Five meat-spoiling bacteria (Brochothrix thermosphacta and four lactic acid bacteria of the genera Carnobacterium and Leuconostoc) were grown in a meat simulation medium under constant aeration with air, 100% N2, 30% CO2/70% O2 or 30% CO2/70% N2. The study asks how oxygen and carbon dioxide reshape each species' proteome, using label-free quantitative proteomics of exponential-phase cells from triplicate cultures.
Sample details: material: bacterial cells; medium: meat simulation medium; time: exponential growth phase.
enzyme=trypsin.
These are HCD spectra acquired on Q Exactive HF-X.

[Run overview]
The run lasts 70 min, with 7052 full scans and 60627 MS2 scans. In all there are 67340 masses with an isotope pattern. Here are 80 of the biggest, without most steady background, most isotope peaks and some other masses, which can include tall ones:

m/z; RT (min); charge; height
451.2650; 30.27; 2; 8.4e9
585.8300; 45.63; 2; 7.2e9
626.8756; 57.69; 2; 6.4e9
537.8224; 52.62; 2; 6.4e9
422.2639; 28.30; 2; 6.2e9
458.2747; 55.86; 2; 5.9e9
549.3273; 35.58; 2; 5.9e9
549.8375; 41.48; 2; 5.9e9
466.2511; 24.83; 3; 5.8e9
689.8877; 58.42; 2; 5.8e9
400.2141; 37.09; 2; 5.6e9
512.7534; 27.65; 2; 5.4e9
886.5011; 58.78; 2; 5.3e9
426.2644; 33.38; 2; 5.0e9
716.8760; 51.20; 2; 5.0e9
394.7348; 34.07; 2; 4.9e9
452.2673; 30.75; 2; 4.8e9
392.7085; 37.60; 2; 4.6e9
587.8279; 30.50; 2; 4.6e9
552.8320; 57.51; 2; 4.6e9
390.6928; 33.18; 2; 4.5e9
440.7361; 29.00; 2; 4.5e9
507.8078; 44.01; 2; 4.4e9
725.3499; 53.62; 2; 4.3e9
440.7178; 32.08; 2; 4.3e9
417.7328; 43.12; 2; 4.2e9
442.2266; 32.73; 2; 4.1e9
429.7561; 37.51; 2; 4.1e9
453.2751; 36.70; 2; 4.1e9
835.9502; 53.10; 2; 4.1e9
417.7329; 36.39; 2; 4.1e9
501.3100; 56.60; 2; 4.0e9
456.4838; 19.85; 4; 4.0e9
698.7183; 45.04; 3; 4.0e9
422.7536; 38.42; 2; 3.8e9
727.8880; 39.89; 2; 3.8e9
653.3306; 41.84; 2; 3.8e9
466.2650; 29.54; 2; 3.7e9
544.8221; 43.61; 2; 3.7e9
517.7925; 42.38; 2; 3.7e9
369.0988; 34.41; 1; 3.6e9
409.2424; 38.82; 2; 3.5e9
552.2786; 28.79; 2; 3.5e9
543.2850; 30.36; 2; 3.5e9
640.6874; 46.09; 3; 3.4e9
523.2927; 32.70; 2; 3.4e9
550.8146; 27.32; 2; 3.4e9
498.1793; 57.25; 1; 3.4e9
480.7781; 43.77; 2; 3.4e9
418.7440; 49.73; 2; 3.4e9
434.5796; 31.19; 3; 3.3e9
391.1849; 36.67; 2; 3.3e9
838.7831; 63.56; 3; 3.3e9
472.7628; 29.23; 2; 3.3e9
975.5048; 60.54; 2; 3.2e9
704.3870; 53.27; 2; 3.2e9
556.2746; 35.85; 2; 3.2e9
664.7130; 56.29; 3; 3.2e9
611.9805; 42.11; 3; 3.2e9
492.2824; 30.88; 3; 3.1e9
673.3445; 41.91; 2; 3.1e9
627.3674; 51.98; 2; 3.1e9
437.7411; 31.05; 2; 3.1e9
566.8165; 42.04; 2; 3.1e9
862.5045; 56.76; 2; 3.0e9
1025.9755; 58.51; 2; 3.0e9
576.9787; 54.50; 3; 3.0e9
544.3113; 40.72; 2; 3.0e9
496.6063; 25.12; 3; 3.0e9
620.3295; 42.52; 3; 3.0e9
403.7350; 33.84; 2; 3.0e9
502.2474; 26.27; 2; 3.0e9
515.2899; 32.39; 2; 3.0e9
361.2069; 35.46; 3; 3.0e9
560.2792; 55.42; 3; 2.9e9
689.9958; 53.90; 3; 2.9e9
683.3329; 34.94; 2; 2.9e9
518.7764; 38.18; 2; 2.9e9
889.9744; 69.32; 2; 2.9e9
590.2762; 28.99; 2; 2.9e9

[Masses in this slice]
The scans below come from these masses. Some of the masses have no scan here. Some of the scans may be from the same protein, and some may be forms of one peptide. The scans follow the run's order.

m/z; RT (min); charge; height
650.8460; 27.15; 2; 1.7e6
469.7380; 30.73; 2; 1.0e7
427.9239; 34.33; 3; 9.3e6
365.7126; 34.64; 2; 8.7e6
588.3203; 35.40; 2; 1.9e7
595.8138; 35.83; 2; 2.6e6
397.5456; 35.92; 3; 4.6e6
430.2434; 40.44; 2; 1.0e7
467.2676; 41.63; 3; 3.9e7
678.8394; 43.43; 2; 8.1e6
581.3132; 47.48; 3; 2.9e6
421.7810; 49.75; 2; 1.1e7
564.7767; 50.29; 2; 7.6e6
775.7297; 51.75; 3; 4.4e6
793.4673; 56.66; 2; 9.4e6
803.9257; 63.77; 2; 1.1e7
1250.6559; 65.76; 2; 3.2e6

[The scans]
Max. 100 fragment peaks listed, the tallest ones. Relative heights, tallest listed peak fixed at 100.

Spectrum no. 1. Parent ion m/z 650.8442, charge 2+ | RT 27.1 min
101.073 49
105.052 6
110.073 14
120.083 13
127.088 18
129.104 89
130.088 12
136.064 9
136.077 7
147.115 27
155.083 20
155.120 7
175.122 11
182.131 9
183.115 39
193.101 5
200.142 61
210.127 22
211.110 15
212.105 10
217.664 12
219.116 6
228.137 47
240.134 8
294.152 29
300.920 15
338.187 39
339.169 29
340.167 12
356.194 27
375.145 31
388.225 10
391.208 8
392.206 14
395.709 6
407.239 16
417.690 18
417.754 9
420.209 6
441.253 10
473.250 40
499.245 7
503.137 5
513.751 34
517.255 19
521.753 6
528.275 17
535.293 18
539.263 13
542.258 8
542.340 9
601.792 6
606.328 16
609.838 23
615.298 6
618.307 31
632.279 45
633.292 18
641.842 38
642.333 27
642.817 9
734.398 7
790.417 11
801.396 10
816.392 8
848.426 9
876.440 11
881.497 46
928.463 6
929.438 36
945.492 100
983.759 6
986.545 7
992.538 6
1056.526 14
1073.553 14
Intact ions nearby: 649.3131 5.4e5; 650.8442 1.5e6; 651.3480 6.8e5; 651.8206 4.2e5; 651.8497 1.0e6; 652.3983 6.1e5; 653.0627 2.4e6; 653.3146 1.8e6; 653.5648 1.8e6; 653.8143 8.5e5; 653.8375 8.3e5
Possible peptides:
#1 QVQPNQAQIM(+15.99)K - firm
Source protein: Transcription-repair-coupling factor (mfd, A0AB35G2F6)
Assignments: a1 = 101.07, y1-H2O = 129.10, y1-NH3 = 130.09, y1 = 147.12, a2 = 200.14, b2-H2O = 210.13, b2-NH3 = 211.11, int. PN = 212.11, b2 = 228.14, y2 = 294.15, b3-H2O = 338.19, b3-NH3 = 339.17, int. QPN = 340.17, b3 = 356.19, y3 = 407.24, y8-CH4SO++ = 441.25, y8++ = 473.25, y4 = 535.29, int. PNQAQ = 539.26, y5-CH4SO = 542.34, y5 = 606.33, parent-H2O++ = 641.84, parent-NH3++ = 642.33, y6 = 734.40, y7 = 848.43, b8-H2O = 876.44, y8-CH4SO = 881.50, y8-NH3 = 928.46, y8 = 945.49, y9-NH3 = 1056.53, y9 = 1073.55

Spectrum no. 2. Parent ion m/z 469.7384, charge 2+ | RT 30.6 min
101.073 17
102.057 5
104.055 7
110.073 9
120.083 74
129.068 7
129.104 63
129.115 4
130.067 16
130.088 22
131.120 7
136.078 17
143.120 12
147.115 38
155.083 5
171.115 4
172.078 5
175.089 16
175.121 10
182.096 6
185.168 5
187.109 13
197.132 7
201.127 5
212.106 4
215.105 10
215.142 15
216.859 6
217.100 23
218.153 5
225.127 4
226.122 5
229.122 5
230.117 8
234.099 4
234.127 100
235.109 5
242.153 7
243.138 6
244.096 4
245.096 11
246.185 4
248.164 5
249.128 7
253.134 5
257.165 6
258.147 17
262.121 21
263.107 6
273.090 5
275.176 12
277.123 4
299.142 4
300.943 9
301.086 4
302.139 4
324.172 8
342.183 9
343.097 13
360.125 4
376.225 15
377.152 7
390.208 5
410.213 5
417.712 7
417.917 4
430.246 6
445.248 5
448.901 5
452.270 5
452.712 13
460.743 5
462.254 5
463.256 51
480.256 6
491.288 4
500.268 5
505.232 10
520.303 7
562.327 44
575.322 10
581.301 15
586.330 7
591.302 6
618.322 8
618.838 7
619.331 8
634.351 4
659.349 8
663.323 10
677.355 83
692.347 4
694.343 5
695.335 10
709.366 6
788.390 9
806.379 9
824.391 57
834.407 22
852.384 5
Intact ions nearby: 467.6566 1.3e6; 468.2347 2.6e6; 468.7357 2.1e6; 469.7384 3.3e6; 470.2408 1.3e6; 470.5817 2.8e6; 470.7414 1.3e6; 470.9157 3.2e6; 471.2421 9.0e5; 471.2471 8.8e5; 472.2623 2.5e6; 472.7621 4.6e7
Possible peptides:
#1 NFDVSTQK - firm
Source protein: Transcription-repair-coupling factor (mfd, A0AB35G2F6)
Assignments: imm. Q = 101.07, imm. F = 120.08, y1-H2O = 129.10, y1-NH3 = 130.09, y1 = 147.12, int. VS = 187.11, int. TQ-H2O = 212.11, int. DV = 215.11, int. TQ = 230.12, a2 = 234.13, int. FD-CO = 235.11, b2-NH3 = 245.10, y2-H2O = 257.17, y2-NH3 = 258.15, b2 = 262.12, int. FD = 263.11, y2 = 275.18, int. DVS = 302.14, b3-NH3 = 360.13, y3 = 376.23, b3 = 377.15, y4-H2O = 445.25, y4 = 463.26, y5 = 562.33, y6-H2O = 659.35, y6 = 677.36

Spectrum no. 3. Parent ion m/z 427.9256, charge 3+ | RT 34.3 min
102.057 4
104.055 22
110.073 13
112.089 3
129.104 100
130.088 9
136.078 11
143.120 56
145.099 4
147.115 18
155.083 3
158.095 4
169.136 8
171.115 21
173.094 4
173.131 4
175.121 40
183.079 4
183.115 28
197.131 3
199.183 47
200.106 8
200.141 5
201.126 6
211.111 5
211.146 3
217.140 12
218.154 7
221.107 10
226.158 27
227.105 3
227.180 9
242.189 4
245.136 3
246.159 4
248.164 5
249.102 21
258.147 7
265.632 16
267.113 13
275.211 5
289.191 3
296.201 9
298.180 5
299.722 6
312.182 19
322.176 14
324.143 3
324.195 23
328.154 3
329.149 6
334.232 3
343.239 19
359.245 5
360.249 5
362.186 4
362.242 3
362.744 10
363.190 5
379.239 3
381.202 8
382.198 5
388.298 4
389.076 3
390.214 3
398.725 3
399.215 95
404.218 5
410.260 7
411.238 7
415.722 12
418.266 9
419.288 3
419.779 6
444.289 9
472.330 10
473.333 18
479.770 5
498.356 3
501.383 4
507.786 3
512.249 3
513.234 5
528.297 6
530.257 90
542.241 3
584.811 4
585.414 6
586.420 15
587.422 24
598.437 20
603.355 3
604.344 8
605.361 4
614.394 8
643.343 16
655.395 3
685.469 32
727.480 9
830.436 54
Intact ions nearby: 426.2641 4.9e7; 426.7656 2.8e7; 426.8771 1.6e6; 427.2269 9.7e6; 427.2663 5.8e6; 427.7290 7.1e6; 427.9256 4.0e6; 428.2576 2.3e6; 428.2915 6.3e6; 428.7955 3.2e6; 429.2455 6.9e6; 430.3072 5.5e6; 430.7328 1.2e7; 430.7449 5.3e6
Possible peptides:
#1 LLPKPETVDAAK - good
Source protein: Transcription-repair-coupling factor (mfd, A0AB35G2F6)
Assignments: imm. E = 102.06, y1-H2O = 129.10, y1-NH3 = 130.09, y3++ = 145.10, y1 = 147.12, a2 = 199.18, y2-H2O = 200.14, y2-NH3 = 201.13, y2 = 218.15, b2 = 227.18, y3 = 289.19, y4 = 404.22, y8++ = 415.72, y9++ = 479.77, y10++ = 528.30, y6 = 604.34, y8 = 830.44

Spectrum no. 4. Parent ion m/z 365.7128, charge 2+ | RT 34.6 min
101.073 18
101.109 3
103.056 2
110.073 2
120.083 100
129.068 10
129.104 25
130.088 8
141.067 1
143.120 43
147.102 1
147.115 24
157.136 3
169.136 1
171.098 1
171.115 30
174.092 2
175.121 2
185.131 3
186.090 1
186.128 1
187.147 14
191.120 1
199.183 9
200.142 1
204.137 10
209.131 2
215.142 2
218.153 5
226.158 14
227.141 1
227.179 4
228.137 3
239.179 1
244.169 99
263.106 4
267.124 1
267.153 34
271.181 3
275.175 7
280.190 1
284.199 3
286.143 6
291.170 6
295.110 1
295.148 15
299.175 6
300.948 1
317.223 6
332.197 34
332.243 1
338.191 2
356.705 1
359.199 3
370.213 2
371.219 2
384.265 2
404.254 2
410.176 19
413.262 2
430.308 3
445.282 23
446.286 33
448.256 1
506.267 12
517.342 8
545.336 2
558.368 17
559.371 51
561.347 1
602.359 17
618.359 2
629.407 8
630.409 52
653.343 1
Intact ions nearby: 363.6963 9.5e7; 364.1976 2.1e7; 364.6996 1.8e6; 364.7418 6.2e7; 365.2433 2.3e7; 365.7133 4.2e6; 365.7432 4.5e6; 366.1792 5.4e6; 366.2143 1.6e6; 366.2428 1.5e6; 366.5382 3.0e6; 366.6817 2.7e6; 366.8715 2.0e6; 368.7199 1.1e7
Possible peptides:
#1 GAGDILGK - good
Source protein: Transcription-repair-coupling factor (mfd, A0AB35G2F6)
Assignments: a2 = 101.07, imm. K = 101.11, b2 = 129.07, y1-H2O = 129.10, y1-NH3 = 130.09, y1 = 147.12, b3 = 186.09, y2-H2O = 186.13, y2 = 204.14, y3 = 317.22, parent-H2O++ = 356.71, y4 = 430.31, y5 = 545.34, y6 = 602.36

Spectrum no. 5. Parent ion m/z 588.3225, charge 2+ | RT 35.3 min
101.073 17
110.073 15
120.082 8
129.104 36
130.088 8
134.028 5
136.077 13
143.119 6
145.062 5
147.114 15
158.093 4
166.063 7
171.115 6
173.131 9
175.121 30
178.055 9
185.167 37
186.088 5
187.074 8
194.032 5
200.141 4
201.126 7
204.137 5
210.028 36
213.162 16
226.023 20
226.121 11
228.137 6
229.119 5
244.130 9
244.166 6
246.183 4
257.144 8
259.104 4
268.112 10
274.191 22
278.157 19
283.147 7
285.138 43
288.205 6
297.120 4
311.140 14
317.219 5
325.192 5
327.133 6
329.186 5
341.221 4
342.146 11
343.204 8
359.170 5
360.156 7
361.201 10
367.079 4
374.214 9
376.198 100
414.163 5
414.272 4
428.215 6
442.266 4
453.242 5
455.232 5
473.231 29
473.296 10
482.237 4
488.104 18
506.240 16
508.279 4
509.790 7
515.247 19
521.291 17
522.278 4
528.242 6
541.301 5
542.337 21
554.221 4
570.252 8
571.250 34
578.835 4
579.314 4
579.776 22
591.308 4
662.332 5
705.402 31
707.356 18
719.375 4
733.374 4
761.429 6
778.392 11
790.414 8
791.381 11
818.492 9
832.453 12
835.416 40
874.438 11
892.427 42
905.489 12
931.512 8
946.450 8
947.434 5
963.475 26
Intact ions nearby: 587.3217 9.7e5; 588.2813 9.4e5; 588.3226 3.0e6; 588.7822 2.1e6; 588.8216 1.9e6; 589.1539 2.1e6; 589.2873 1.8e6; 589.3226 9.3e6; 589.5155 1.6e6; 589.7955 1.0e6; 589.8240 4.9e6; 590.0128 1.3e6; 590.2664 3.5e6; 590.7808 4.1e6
Possible peptides:
#1 LVQGAGEFAQR - firm
Source protein: Transcription-repair-coupling factor (mfd, A0AB35G2F6)
Assignments: imm. Q = 101.07, imm. F = 120.08, y1-NH3 = 158.09, y1 = 175.12, a2 = 185.17, int. GAG = 186.09, b2 = 213.16, b3 = 341.22, y3 = 374.21, y9-H2O++ = 473.23, y9++ = 482.24, y4 = 521.29, parent-H2O++ = 579.31, y6 = 707.36, y7 = 778.39, y8 = 835.42, y9-NH3 = 946.45, y9 = 963.48
Likely interfering peptide: SGNTIYPAQVK [z=2] - b2 = 145.06, y1 = 147.11, y2 = 246.18, b4 = 360.16, y5 = 542.34, y6 = 705.40, y7 = 818.49

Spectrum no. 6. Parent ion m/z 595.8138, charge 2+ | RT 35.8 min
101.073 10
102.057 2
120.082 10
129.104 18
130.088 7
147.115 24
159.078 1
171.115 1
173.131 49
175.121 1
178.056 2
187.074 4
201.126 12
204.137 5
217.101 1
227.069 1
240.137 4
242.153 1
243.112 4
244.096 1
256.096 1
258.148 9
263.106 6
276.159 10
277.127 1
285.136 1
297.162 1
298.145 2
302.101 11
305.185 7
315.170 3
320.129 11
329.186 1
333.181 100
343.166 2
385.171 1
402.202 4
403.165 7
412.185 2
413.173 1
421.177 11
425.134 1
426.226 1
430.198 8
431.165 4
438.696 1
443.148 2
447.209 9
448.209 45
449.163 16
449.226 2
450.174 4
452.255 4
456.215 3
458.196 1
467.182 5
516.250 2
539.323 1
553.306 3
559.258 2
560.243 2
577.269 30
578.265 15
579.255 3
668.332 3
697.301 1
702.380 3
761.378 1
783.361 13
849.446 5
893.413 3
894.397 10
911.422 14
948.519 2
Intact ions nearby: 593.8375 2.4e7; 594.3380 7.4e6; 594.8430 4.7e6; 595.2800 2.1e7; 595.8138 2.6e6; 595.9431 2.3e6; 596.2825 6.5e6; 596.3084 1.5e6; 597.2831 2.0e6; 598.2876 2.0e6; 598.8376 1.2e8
Possible peptides:
#1 GGQVFYLHNR - good
Source protein: Transcription-repair-coupling factor (mfd, A0AB35G2F6)
Assignments: imm. Q = 101.07, imm. F = 120.08, y1 = 175.12, b3 = 243.11, y3 = 426.23, y5 = 702.38, y6 = 849.45, y7 = 948.52

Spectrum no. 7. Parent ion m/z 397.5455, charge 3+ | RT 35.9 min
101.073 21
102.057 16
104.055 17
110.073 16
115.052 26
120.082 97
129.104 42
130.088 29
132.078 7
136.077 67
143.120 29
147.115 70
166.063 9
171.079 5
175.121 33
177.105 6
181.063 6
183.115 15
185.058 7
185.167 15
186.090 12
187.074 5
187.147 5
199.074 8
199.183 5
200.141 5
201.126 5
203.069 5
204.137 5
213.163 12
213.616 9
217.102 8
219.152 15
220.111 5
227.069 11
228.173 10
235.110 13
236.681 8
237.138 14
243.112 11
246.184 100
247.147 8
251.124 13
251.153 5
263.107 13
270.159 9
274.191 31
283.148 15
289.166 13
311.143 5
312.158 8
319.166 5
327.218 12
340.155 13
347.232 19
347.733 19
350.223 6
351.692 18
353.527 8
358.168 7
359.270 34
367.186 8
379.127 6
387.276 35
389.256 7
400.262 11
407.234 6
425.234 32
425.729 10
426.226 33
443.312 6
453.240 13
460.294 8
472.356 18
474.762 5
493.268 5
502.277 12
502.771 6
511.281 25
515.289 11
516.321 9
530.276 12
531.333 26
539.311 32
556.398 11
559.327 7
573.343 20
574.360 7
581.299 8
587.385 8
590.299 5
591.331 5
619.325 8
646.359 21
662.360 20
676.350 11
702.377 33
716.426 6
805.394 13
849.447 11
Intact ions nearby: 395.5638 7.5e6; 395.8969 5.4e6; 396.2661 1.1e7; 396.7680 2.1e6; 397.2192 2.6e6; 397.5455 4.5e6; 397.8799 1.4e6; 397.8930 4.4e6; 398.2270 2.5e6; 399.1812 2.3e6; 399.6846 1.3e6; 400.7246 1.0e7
The same neutral mass as scan 6, at another charge and at about the same time. Recurring here: that scan's b3, y1, y3, y5 and y6.
Possible peptides:
#1 GGQVFYLHNR - firm
Source protein: Transcription-repair-coupling factor (mfd, A0AB35G2F6)
Assignments: imm. Q = 101.07, imm. H = 110.07, b2 = 115.05, imm. F = 120.08, imm. Y = 136.08, y1 = 175.12, y3++ = 213.62, b3 = 243.11, y4++ = 270.16, y2 = 289.17, y5++ = 351.69, y3 = 426.23, y7++ = 474.76, y8-NH3++ = 530.28, y4 = 539.31, y5 = 702.38, y6 = 849.45
Likely interfering peptide: GIRYEGEIVR [z=3] - y2 = 274.19, b3 = 327.22, y3 = 387.28, y4 = 516.32, y5 = 573.34, b5 = 619.33, b6 = 676.35, b7 = 805.39

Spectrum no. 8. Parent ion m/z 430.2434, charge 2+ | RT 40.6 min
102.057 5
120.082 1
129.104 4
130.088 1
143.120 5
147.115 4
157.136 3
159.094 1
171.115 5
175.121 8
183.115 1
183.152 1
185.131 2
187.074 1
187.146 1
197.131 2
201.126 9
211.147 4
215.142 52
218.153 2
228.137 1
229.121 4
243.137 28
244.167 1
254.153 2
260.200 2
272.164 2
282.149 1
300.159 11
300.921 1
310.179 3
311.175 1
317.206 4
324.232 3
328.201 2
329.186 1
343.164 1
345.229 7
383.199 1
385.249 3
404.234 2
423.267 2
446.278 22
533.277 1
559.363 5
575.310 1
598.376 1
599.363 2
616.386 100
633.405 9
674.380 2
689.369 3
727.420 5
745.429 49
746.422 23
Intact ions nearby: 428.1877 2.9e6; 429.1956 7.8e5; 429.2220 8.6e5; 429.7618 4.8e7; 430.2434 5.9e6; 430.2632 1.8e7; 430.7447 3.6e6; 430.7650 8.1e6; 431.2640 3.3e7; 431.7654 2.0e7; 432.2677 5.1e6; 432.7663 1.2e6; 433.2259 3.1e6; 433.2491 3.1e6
Possible peptides:
#1 LGGVEWAK - good
Source protein: Transcription-repair-coupling factor (mfd, A0AB35G2F6)
Assignments: imm. E = 102.06, y1-H2O = 129.10, y1-NH3 = 130.09, a2 = 143.12, y1 = 147.12, imm. W = 159.09, b2 = 171.12, y2-NH3 = 201.13, y2 = 218.15, b3 = 228.14, y3 = 404.23, y4 = 533.28, y6 = 689.37

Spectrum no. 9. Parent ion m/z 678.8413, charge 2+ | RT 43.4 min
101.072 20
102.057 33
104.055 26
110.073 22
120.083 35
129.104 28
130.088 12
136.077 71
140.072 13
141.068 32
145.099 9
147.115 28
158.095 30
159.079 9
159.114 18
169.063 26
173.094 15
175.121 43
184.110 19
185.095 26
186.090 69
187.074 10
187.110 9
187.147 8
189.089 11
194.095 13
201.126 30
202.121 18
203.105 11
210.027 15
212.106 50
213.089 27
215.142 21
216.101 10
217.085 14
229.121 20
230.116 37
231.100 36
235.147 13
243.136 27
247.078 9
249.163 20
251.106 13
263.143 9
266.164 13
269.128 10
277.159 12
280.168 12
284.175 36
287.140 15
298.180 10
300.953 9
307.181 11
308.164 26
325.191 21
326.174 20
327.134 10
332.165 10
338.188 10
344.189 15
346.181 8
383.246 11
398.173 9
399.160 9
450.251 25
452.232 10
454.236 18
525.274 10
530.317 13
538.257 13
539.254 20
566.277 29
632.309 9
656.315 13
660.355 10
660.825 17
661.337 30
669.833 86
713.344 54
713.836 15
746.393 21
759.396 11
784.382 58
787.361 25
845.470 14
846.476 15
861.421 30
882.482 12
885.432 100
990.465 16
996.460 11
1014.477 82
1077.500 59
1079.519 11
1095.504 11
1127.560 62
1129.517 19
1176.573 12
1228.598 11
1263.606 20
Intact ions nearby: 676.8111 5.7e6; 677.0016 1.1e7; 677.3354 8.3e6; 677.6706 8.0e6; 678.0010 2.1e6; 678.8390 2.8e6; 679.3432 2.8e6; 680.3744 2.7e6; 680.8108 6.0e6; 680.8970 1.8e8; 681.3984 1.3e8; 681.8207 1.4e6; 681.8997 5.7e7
Possible peptides:
#1 QTIETAFNNYR - firm
Source protein: Transcription-repair-coupling factor (mfd, A0AB35G2F6)
Assignments: a1 = 101.07, imm. E = 102.06, imm. F = 120.08, imm. Y = 136.08, y1-NH3 = 158.10, y1 = 175.12, a2 = 202.12, b2-H2O = 212.11, b2-NH3 = 213.09, b2 = 230.12, b3-H2O = 325.19, b3-NH3 = 326.17, y2 = 338.19, y3 = 452.23, b4-H2O = 454.24, y4 = 566.28, parent-H2O++ = 669.83, y5 = 713.34, y6 = 784.38, y7 = 885.43, y8-H2O = 996.46, y8 = 1014.48, y9 = 1127.56
Likely interfering peptide: VEDNIMMYGSAK [z=2] - y1 = 147.12, b2 = 229.12, y5 = 525.27, y6 = 656.32, y7 = 787.36, y10 = 1129.52

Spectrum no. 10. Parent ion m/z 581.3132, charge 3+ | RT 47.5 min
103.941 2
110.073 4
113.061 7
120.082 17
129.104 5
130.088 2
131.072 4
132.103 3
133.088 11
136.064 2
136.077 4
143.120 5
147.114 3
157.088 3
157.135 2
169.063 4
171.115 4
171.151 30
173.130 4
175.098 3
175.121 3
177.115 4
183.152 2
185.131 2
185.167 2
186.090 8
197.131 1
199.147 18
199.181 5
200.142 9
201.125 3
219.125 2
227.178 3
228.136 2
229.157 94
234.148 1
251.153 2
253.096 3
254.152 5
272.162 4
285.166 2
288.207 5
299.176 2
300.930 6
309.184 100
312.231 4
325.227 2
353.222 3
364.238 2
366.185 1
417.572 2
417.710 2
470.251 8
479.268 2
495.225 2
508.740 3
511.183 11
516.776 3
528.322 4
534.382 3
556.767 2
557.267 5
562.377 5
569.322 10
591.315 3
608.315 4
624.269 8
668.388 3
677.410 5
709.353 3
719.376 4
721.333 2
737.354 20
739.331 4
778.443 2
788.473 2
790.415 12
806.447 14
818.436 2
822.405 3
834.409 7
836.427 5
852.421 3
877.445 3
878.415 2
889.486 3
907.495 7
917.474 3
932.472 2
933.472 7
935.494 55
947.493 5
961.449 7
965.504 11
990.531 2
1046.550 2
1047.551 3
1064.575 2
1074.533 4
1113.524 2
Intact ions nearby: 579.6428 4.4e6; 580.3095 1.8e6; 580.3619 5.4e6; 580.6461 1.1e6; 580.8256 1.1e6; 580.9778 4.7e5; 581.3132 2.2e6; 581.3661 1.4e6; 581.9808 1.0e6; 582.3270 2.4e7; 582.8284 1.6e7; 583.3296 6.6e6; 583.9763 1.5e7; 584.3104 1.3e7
Possible peptides:
#1 (-17.03)-QLNEHQIDIVVGTHR - good
Source protein: Transcription-repair-coupling factor (mfd, A0AB35G2F6)
Assignments: imm. H = 110.07, y1 = 175.12, a2 = 197.13, y5++ = 285.17, y4 = 470.25, y5 = 569.32, y6 = 668.39, b8 = 961.45, b9 = 1074.53

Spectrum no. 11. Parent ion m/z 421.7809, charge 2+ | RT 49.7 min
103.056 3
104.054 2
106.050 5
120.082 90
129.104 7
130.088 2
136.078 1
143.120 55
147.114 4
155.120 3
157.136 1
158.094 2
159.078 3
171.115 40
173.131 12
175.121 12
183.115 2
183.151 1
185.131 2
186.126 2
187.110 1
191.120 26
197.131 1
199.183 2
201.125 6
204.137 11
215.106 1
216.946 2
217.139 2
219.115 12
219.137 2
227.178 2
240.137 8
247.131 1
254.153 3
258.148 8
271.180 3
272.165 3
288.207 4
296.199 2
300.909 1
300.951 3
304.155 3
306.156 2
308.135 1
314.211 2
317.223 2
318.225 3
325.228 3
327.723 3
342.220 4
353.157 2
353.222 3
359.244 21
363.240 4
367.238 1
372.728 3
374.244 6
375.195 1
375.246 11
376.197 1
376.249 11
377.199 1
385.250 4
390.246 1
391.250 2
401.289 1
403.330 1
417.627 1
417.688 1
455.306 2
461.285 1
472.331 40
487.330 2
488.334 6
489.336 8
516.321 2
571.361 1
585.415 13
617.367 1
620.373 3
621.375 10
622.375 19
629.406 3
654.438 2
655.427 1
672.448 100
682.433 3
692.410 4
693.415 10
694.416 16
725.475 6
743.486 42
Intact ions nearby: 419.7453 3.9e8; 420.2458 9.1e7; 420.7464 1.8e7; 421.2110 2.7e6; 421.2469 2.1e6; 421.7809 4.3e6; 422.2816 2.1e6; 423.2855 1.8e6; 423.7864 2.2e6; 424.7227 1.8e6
Possible peptides:
#1 VASLLALR - firm
Source protein: Transcription-repair-coupling factor (mfd, A0AB35G2F6)
Assignments: a2 = 143.12, int. LA-CO = 157.14, y1-NH3 = 158.09, int. AS = 159.08, b2 = 171.12, int. SL-CO = 173.13, y1 = 175.12, int. SL-H2O = 183.12, int. LA = 185.13, int. LL-CO = 199.18, int. SL = 201.13, int. LL = 227.18, b3-H2O = 240.14, int. ASL-H2O = 254.15, b3 = 258.15, y2-NH3 = 271.18, int. ASL = 272.17, y2 = 288.21, int. SLL-H2O = 296.20, int. SLL = 314.21, y6-H2O++ = 327.72, y3-NH3 = 342.22, b4-H2O = 353.22, y3 = 359.24, y7-H2O++ = 363.24, int. ASLL = 385.25, y4-NH3 = 455.31, y4 = 472.33, y5 = 585.42, y6-H2O = 654.44, y6-NH3 = 655.43, y6 = 672.45, y7-H2O = 725.48, y7 = 743.49

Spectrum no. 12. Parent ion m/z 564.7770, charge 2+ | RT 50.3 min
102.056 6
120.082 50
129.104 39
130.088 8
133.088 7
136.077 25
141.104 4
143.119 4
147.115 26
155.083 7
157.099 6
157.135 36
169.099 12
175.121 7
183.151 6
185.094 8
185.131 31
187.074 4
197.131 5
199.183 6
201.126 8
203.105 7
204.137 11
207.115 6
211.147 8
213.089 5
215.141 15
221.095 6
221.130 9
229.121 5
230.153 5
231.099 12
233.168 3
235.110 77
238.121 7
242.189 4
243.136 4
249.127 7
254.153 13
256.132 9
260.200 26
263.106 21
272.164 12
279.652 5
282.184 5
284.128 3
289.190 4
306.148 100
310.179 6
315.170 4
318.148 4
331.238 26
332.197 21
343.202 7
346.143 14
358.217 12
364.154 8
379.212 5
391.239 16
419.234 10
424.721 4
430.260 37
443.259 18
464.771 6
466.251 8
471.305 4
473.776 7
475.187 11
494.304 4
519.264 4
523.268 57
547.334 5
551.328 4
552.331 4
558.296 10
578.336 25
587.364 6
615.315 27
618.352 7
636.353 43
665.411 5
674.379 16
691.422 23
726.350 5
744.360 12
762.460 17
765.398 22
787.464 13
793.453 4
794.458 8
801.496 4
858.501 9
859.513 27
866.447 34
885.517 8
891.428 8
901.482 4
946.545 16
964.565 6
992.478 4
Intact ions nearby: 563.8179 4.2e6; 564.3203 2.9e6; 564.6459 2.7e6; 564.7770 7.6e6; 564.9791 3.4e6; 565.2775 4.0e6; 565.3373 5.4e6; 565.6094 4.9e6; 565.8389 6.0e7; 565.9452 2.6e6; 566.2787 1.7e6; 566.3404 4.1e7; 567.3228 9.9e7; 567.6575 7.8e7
Possible peptides:
#1 DFTELGSGFR - firm
Source protein: Transcription-repair-coupling factor (mfd, A0AB35G2F6)
Assignments: imm. E = 102.06, imm. F = 120.08, y1 = 175.12, a2 = 235.11, b2 = 263.11, int. LGSG = 315.17, b3-H2O = 346.14, b3 = 364.15, y3 = 379.21, y8-H2O++ = 424.72, y4 = 466.25, b4-H2O = 475.19, y5 = 523.27, y6 = 636.35, y7 = 765.40, y8 = 866.45
Likely interfering peptide: GTLAIGEELVK [z=2] - y1 = 147.12, b3 = 272.16, b4 = 343.20, y6 = 674.38, y7 = 787.46, y8 = 858.50

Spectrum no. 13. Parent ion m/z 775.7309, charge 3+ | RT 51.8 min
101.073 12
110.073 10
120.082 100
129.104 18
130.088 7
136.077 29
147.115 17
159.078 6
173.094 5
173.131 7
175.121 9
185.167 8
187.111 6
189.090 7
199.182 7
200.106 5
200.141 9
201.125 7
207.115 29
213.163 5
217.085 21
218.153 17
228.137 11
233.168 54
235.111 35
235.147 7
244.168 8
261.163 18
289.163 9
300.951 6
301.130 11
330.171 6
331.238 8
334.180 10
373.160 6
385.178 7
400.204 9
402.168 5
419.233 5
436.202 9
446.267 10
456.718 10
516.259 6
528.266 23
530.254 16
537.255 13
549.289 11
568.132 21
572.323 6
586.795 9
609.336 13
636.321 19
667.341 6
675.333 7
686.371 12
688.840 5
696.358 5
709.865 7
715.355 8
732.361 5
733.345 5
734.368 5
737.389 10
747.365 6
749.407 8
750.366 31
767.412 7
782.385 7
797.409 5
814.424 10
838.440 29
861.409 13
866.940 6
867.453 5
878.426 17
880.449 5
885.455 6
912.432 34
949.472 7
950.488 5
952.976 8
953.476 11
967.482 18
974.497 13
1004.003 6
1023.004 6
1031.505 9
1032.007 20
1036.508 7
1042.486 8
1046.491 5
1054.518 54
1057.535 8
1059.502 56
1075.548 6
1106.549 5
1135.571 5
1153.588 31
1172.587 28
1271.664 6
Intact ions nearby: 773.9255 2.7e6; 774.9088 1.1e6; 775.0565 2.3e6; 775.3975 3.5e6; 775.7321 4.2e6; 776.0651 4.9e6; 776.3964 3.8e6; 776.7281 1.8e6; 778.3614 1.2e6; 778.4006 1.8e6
Possible peptides:
#1 YHVQPATDFIVSETQYDIAK - firm
Source protein: Transcription-repair-coupling factor (mfd, A0AB35G2F6)
Assignments: imm. Q = 101.07, imm. H = 110.07, imm. F = 120.08, y1-H2O = 129.10, y1-NH3 = 130.09, imm. Y = 136.08, y1 = 147.12, int. AT = 173.09, int. IV-CO = 185.17, int. VS = 187.11, int. TD-CO = 189.09, y2-H2O = 200.14, y2-NH3 = 201.13, int. IV = 213.16, int. TD = 217.09, y2 = 218.15, int. VQ = 228.14, int. FI-CO = 233.17, int. FI = 261.16, b2 = 301.13, y3 = 331.24, int. PATD = 385.18, b3 = 400.20, y4 = 446.27, b8++ = 456.72, b4 = 528.27, b9++ = 530.25, b10++ = 586.80, y5 = 609.34, b6 = 696.36, y6 = 737.39, b7 = 797.41, y7 = 838.44, b8 = 912.43, y8-H2O = 949.47, y8 = 967.48, a9 = 1031.51, y9-H2O = 1036.51, b9-NH3 = 1042.49, y9 = 1054.52, b9 = 1059.50, y10-H2O = 1135.57, y10 = 1153.59, b10 = 1172.59, b11 = 1271.66
Likely interfering peptide: AYVFGHWLTANDAQNSLM(+15.99)NR [z=3] - y1 = 175.12, b2 = 235.11, b3 = 334.18, y3 = 436.20, y4 = 549.29, y5 = 636.32, b6 = 675.33, y6 = 750.37, b7 = 861.41, y7 = 878.43, b8 = 974.50, b9 = 1075.55

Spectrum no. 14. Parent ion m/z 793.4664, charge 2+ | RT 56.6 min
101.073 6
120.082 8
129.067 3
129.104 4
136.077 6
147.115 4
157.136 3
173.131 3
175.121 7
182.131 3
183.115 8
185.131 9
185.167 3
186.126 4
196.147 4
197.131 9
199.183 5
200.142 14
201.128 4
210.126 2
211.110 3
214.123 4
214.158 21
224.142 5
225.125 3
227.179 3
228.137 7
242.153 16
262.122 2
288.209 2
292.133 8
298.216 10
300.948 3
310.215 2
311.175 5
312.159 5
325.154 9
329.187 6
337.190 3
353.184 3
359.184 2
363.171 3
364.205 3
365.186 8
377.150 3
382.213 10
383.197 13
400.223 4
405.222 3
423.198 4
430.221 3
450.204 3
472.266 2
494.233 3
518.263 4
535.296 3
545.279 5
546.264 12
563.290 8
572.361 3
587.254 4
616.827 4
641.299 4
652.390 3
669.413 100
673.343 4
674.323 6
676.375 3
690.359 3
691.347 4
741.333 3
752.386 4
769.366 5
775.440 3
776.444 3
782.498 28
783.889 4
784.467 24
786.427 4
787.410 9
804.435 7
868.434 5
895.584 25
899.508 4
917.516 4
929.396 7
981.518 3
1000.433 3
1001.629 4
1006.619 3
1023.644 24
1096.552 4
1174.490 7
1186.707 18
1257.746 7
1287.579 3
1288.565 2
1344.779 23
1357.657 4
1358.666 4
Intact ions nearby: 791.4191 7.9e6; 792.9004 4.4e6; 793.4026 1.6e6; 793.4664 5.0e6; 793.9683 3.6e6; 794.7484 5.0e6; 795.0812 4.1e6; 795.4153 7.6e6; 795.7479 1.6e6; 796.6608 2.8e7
Possible peptides:
#1 QLSAYQLIPGQVLR - firm
Source protein: Transcription-repair-coupling factor (mfd, A0AB35G2F6)
Assignments: a1 = 101.07, imm. Y = 136.08, int. LS-CO = 173.13, y1 = 175.12, int. LS-H2O = 183.12, int. LI-CO = 199.18, int. LS = 201.13, a2 = 214.16, b2-H2O = 224.14, b2-NH3 = 225.13, int. LI = 227.18, b2 = 242.15, y2 = 288.21, int. YQ = 292.13, b3-H2O = 311.18, b3-NH3 = 312.16, b3 = 329.19, int. AYQ = 363.17, b4-H2O = 382.21, b4-NH3 = 383.20, b4 = 400.22, int. YQL = 405.22, int. SAYQ = 450.20, a5 = 535.30, b5-H2O = 545.28, b5-NH3 = 546.26, b5 = 563.29, y5 = 572.36, y6-NH3 = 652.39, y6 = 669.41, b6-H2O = 673.34, b6-NH3 = 674.32, b6 = 691.35, a7 = 776.44, y7 = 782.50, parent-H2O++ = 784.47, b7-H2O = 786.43, b7-NH3 = 787.41, b7 = 804.44, y8 = 895.58, b8-H2O = 899.51, b8 = 917.52, y9-NH3 = 1006.62, y9 = 1023.64, y10 = 1186.71, y11 = 1257.75, y12 = 1344.78
Likely interfering peptide: QVNFDLVQFAM(+15.99)EK [z=2] - y1 = 147.12, b2 = 228.14, y3 = 423.20, y4 = 494.23, y6 = 769.37, y7 = 868.43, y8 = 981.52, y9 = 1096.55, y11 = 1357.66

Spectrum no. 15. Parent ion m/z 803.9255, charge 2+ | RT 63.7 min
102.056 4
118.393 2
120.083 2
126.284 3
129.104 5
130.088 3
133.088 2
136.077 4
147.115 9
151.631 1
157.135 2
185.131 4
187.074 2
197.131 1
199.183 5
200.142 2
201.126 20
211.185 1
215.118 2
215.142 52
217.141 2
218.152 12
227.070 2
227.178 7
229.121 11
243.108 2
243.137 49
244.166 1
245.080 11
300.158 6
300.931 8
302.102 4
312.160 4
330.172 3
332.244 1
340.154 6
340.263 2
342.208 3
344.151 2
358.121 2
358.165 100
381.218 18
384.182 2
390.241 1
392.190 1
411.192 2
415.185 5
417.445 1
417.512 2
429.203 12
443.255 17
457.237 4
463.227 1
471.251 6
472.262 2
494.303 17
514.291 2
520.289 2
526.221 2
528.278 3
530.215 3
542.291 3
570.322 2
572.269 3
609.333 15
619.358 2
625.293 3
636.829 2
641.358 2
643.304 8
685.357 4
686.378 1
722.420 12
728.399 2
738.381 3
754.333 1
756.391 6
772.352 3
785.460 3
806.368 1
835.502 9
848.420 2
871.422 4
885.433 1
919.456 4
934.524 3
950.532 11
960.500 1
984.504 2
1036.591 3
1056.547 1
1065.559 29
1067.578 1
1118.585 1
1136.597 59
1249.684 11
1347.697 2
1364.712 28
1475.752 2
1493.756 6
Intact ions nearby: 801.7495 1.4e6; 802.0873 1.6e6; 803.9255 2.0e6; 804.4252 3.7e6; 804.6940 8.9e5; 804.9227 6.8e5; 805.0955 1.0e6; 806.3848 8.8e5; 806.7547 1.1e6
Possible peptides:
#1 IEDIADDLLDLYAK - firm
Source protein: Transcription-repair-coupling factor (mfd, A0AB35G2F6)
Assignments: imm. E = 102.06, y1-H2O = 129.10, y1-NH3 = 130.09, imm. Y = 136.08, y1 = 147.12, int. IA-CO = 157.14, int. IA = 185.13, int. AD = 187.07, int. LL-CO = 199.18, y2-H2O = 200.14, y2-NH3 = 201.13, a2 = 215.14, y2 = 218.15, int. ED-H2O = 227.07, int. LL = 227.18, int. DI = 229.12, b2 = 243.14, int. ED = 245.08, int. DIA = 300.16, int. ADD = 302.10, a3 = 330.17, b3-H2O = 340.15, int. DLL = 342.21, int. DDL = 344.15, b3 = 358.17, y3 = 381.22, int. DIAD = 415.19, int. EDIA = 429.20, a4 = 443.26, int. DDLL = 457.24, int. DLYA = 463.23, b4 = 471.25, y4 = 494.30, a5 = 514.29, b5 = 542.29, y5 = 609.33, y6 = 722.42, y13-H2O++ = 738.38, b7-H2O = 754.33, b7 = 772.35, y7 = 835.50, b8 = 885.43, y8 = 950.53, y9 = 1065.56, y10-H2O = 1118.59, y10 = 1136.60, y11 = 1249.68, y12 = 1364.71, y13-H2O = 1475.75, y13 = 1493.76

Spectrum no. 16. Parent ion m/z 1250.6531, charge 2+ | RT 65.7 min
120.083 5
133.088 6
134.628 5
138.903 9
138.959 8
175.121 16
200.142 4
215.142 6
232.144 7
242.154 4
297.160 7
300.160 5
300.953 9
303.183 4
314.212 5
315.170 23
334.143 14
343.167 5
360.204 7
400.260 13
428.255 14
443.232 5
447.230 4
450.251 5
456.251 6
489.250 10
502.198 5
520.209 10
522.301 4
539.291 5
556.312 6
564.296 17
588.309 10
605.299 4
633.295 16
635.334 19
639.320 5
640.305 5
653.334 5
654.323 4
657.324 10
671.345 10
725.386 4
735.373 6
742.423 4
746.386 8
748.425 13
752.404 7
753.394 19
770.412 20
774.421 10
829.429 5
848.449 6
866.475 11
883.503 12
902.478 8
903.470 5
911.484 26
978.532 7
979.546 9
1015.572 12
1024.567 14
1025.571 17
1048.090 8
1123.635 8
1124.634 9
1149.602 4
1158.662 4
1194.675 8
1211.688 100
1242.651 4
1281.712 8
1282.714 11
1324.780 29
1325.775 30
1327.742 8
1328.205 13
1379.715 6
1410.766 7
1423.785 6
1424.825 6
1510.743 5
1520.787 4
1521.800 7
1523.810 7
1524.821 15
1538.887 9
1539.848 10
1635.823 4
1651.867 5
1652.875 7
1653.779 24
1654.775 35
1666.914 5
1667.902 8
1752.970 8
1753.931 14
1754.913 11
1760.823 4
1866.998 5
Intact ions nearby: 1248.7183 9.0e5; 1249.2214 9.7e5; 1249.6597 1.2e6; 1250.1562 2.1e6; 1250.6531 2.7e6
Possible peptides:
#1 ADFADLLTQNQ(+0.98)SAVIYLANFQR picked at isotope +1 - fair
#2 ADFADLLTQN(+0.98)QSAVIYLANFQR picked at isotope +1 - speculative
#3 ADFADLLTQ(+0.98)NQSAVIYLANFQR picked at isotope +1 - speculative
Source protein: Transcription-repair-coupling factor (mfd, A0AB35G2F6)
Assignments, taking the likeliest candidate: imm. F = 120.08, y1 = 175.12, int. ADL = 300.16, y2 = 303.18, b3 = 334.14, int. FADL = 447.23, y3 = 450.25, b5-H2O = 502.20, b5 = 520.21, y4 = 564.30, a6 = 605.30, b6 = 633.30, y5 = 635.33, b7 = 746.39, y6 = 748.43, b8-H2O = 829.43, y7 = 911.48, y8 = 1024.57, y8 isotope = 1025.57, y9 = 1123.64, y9 isotope = 1124.63, y10 = 1194.68, y11 = 1281.71, y11 isotope = 1282.71, y12 = 1410.77, y13 = 1524.82, y14-NH3 = 1635.82, y14 = 1652.88, y15 = 1753.93, y16 = 1867.00

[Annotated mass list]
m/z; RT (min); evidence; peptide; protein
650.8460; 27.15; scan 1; QVQPNQAQIM(+15.99)K; mfd
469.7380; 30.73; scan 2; NFDVSTQK; mfd
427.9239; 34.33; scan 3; LLPKPETVDAAK; mfd
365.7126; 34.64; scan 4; GAGDILGK; mfd
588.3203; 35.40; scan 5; LVQGAGEFAQR; mfd
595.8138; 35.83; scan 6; GGQVFYLHNR; mfd
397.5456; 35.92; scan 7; GGQVFYLHNR; mfd
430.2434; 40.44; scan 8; LGGVEWAK; mfd
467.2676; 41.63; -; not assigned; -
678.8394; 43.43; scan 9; QTIETAFNNYR; mfd
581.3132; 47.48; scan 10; (-17.03)-QLNEHQIDIVVGTHR; mfd
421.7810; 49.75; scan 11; VASLLALR; mfd
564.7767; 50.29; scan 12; DFTELGSGFR; mfd
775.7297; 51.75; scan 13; YHVQPATDFIVSETQYDIAK; mfd
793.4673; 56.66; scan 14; QLSAYQLIPGQVLR; mfd
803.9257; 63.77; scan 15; IEDIADDLLDLYAK; mfd
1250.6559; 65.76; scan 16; ADFADLLTQNQ(+0.98)SAVIYLANFQR picked at isotope +1 (uncertain); mfd

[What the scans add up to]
- Scans 1, 2, 3, 4, 5, 6, 7, 8, 9, 10, 11, 12, 13, 14, 15 and 16: 15 peptides of Transcription-repair-coupling factor (mfd, A0AB35G2F6). These scans cover residues 99-106, 123-134, 162-172, 201-208, 216-246, 327-362, 433-443, 561-568, 577-590, 715-729, 826-835, 952-961 and 971-978 of its 1172 residues.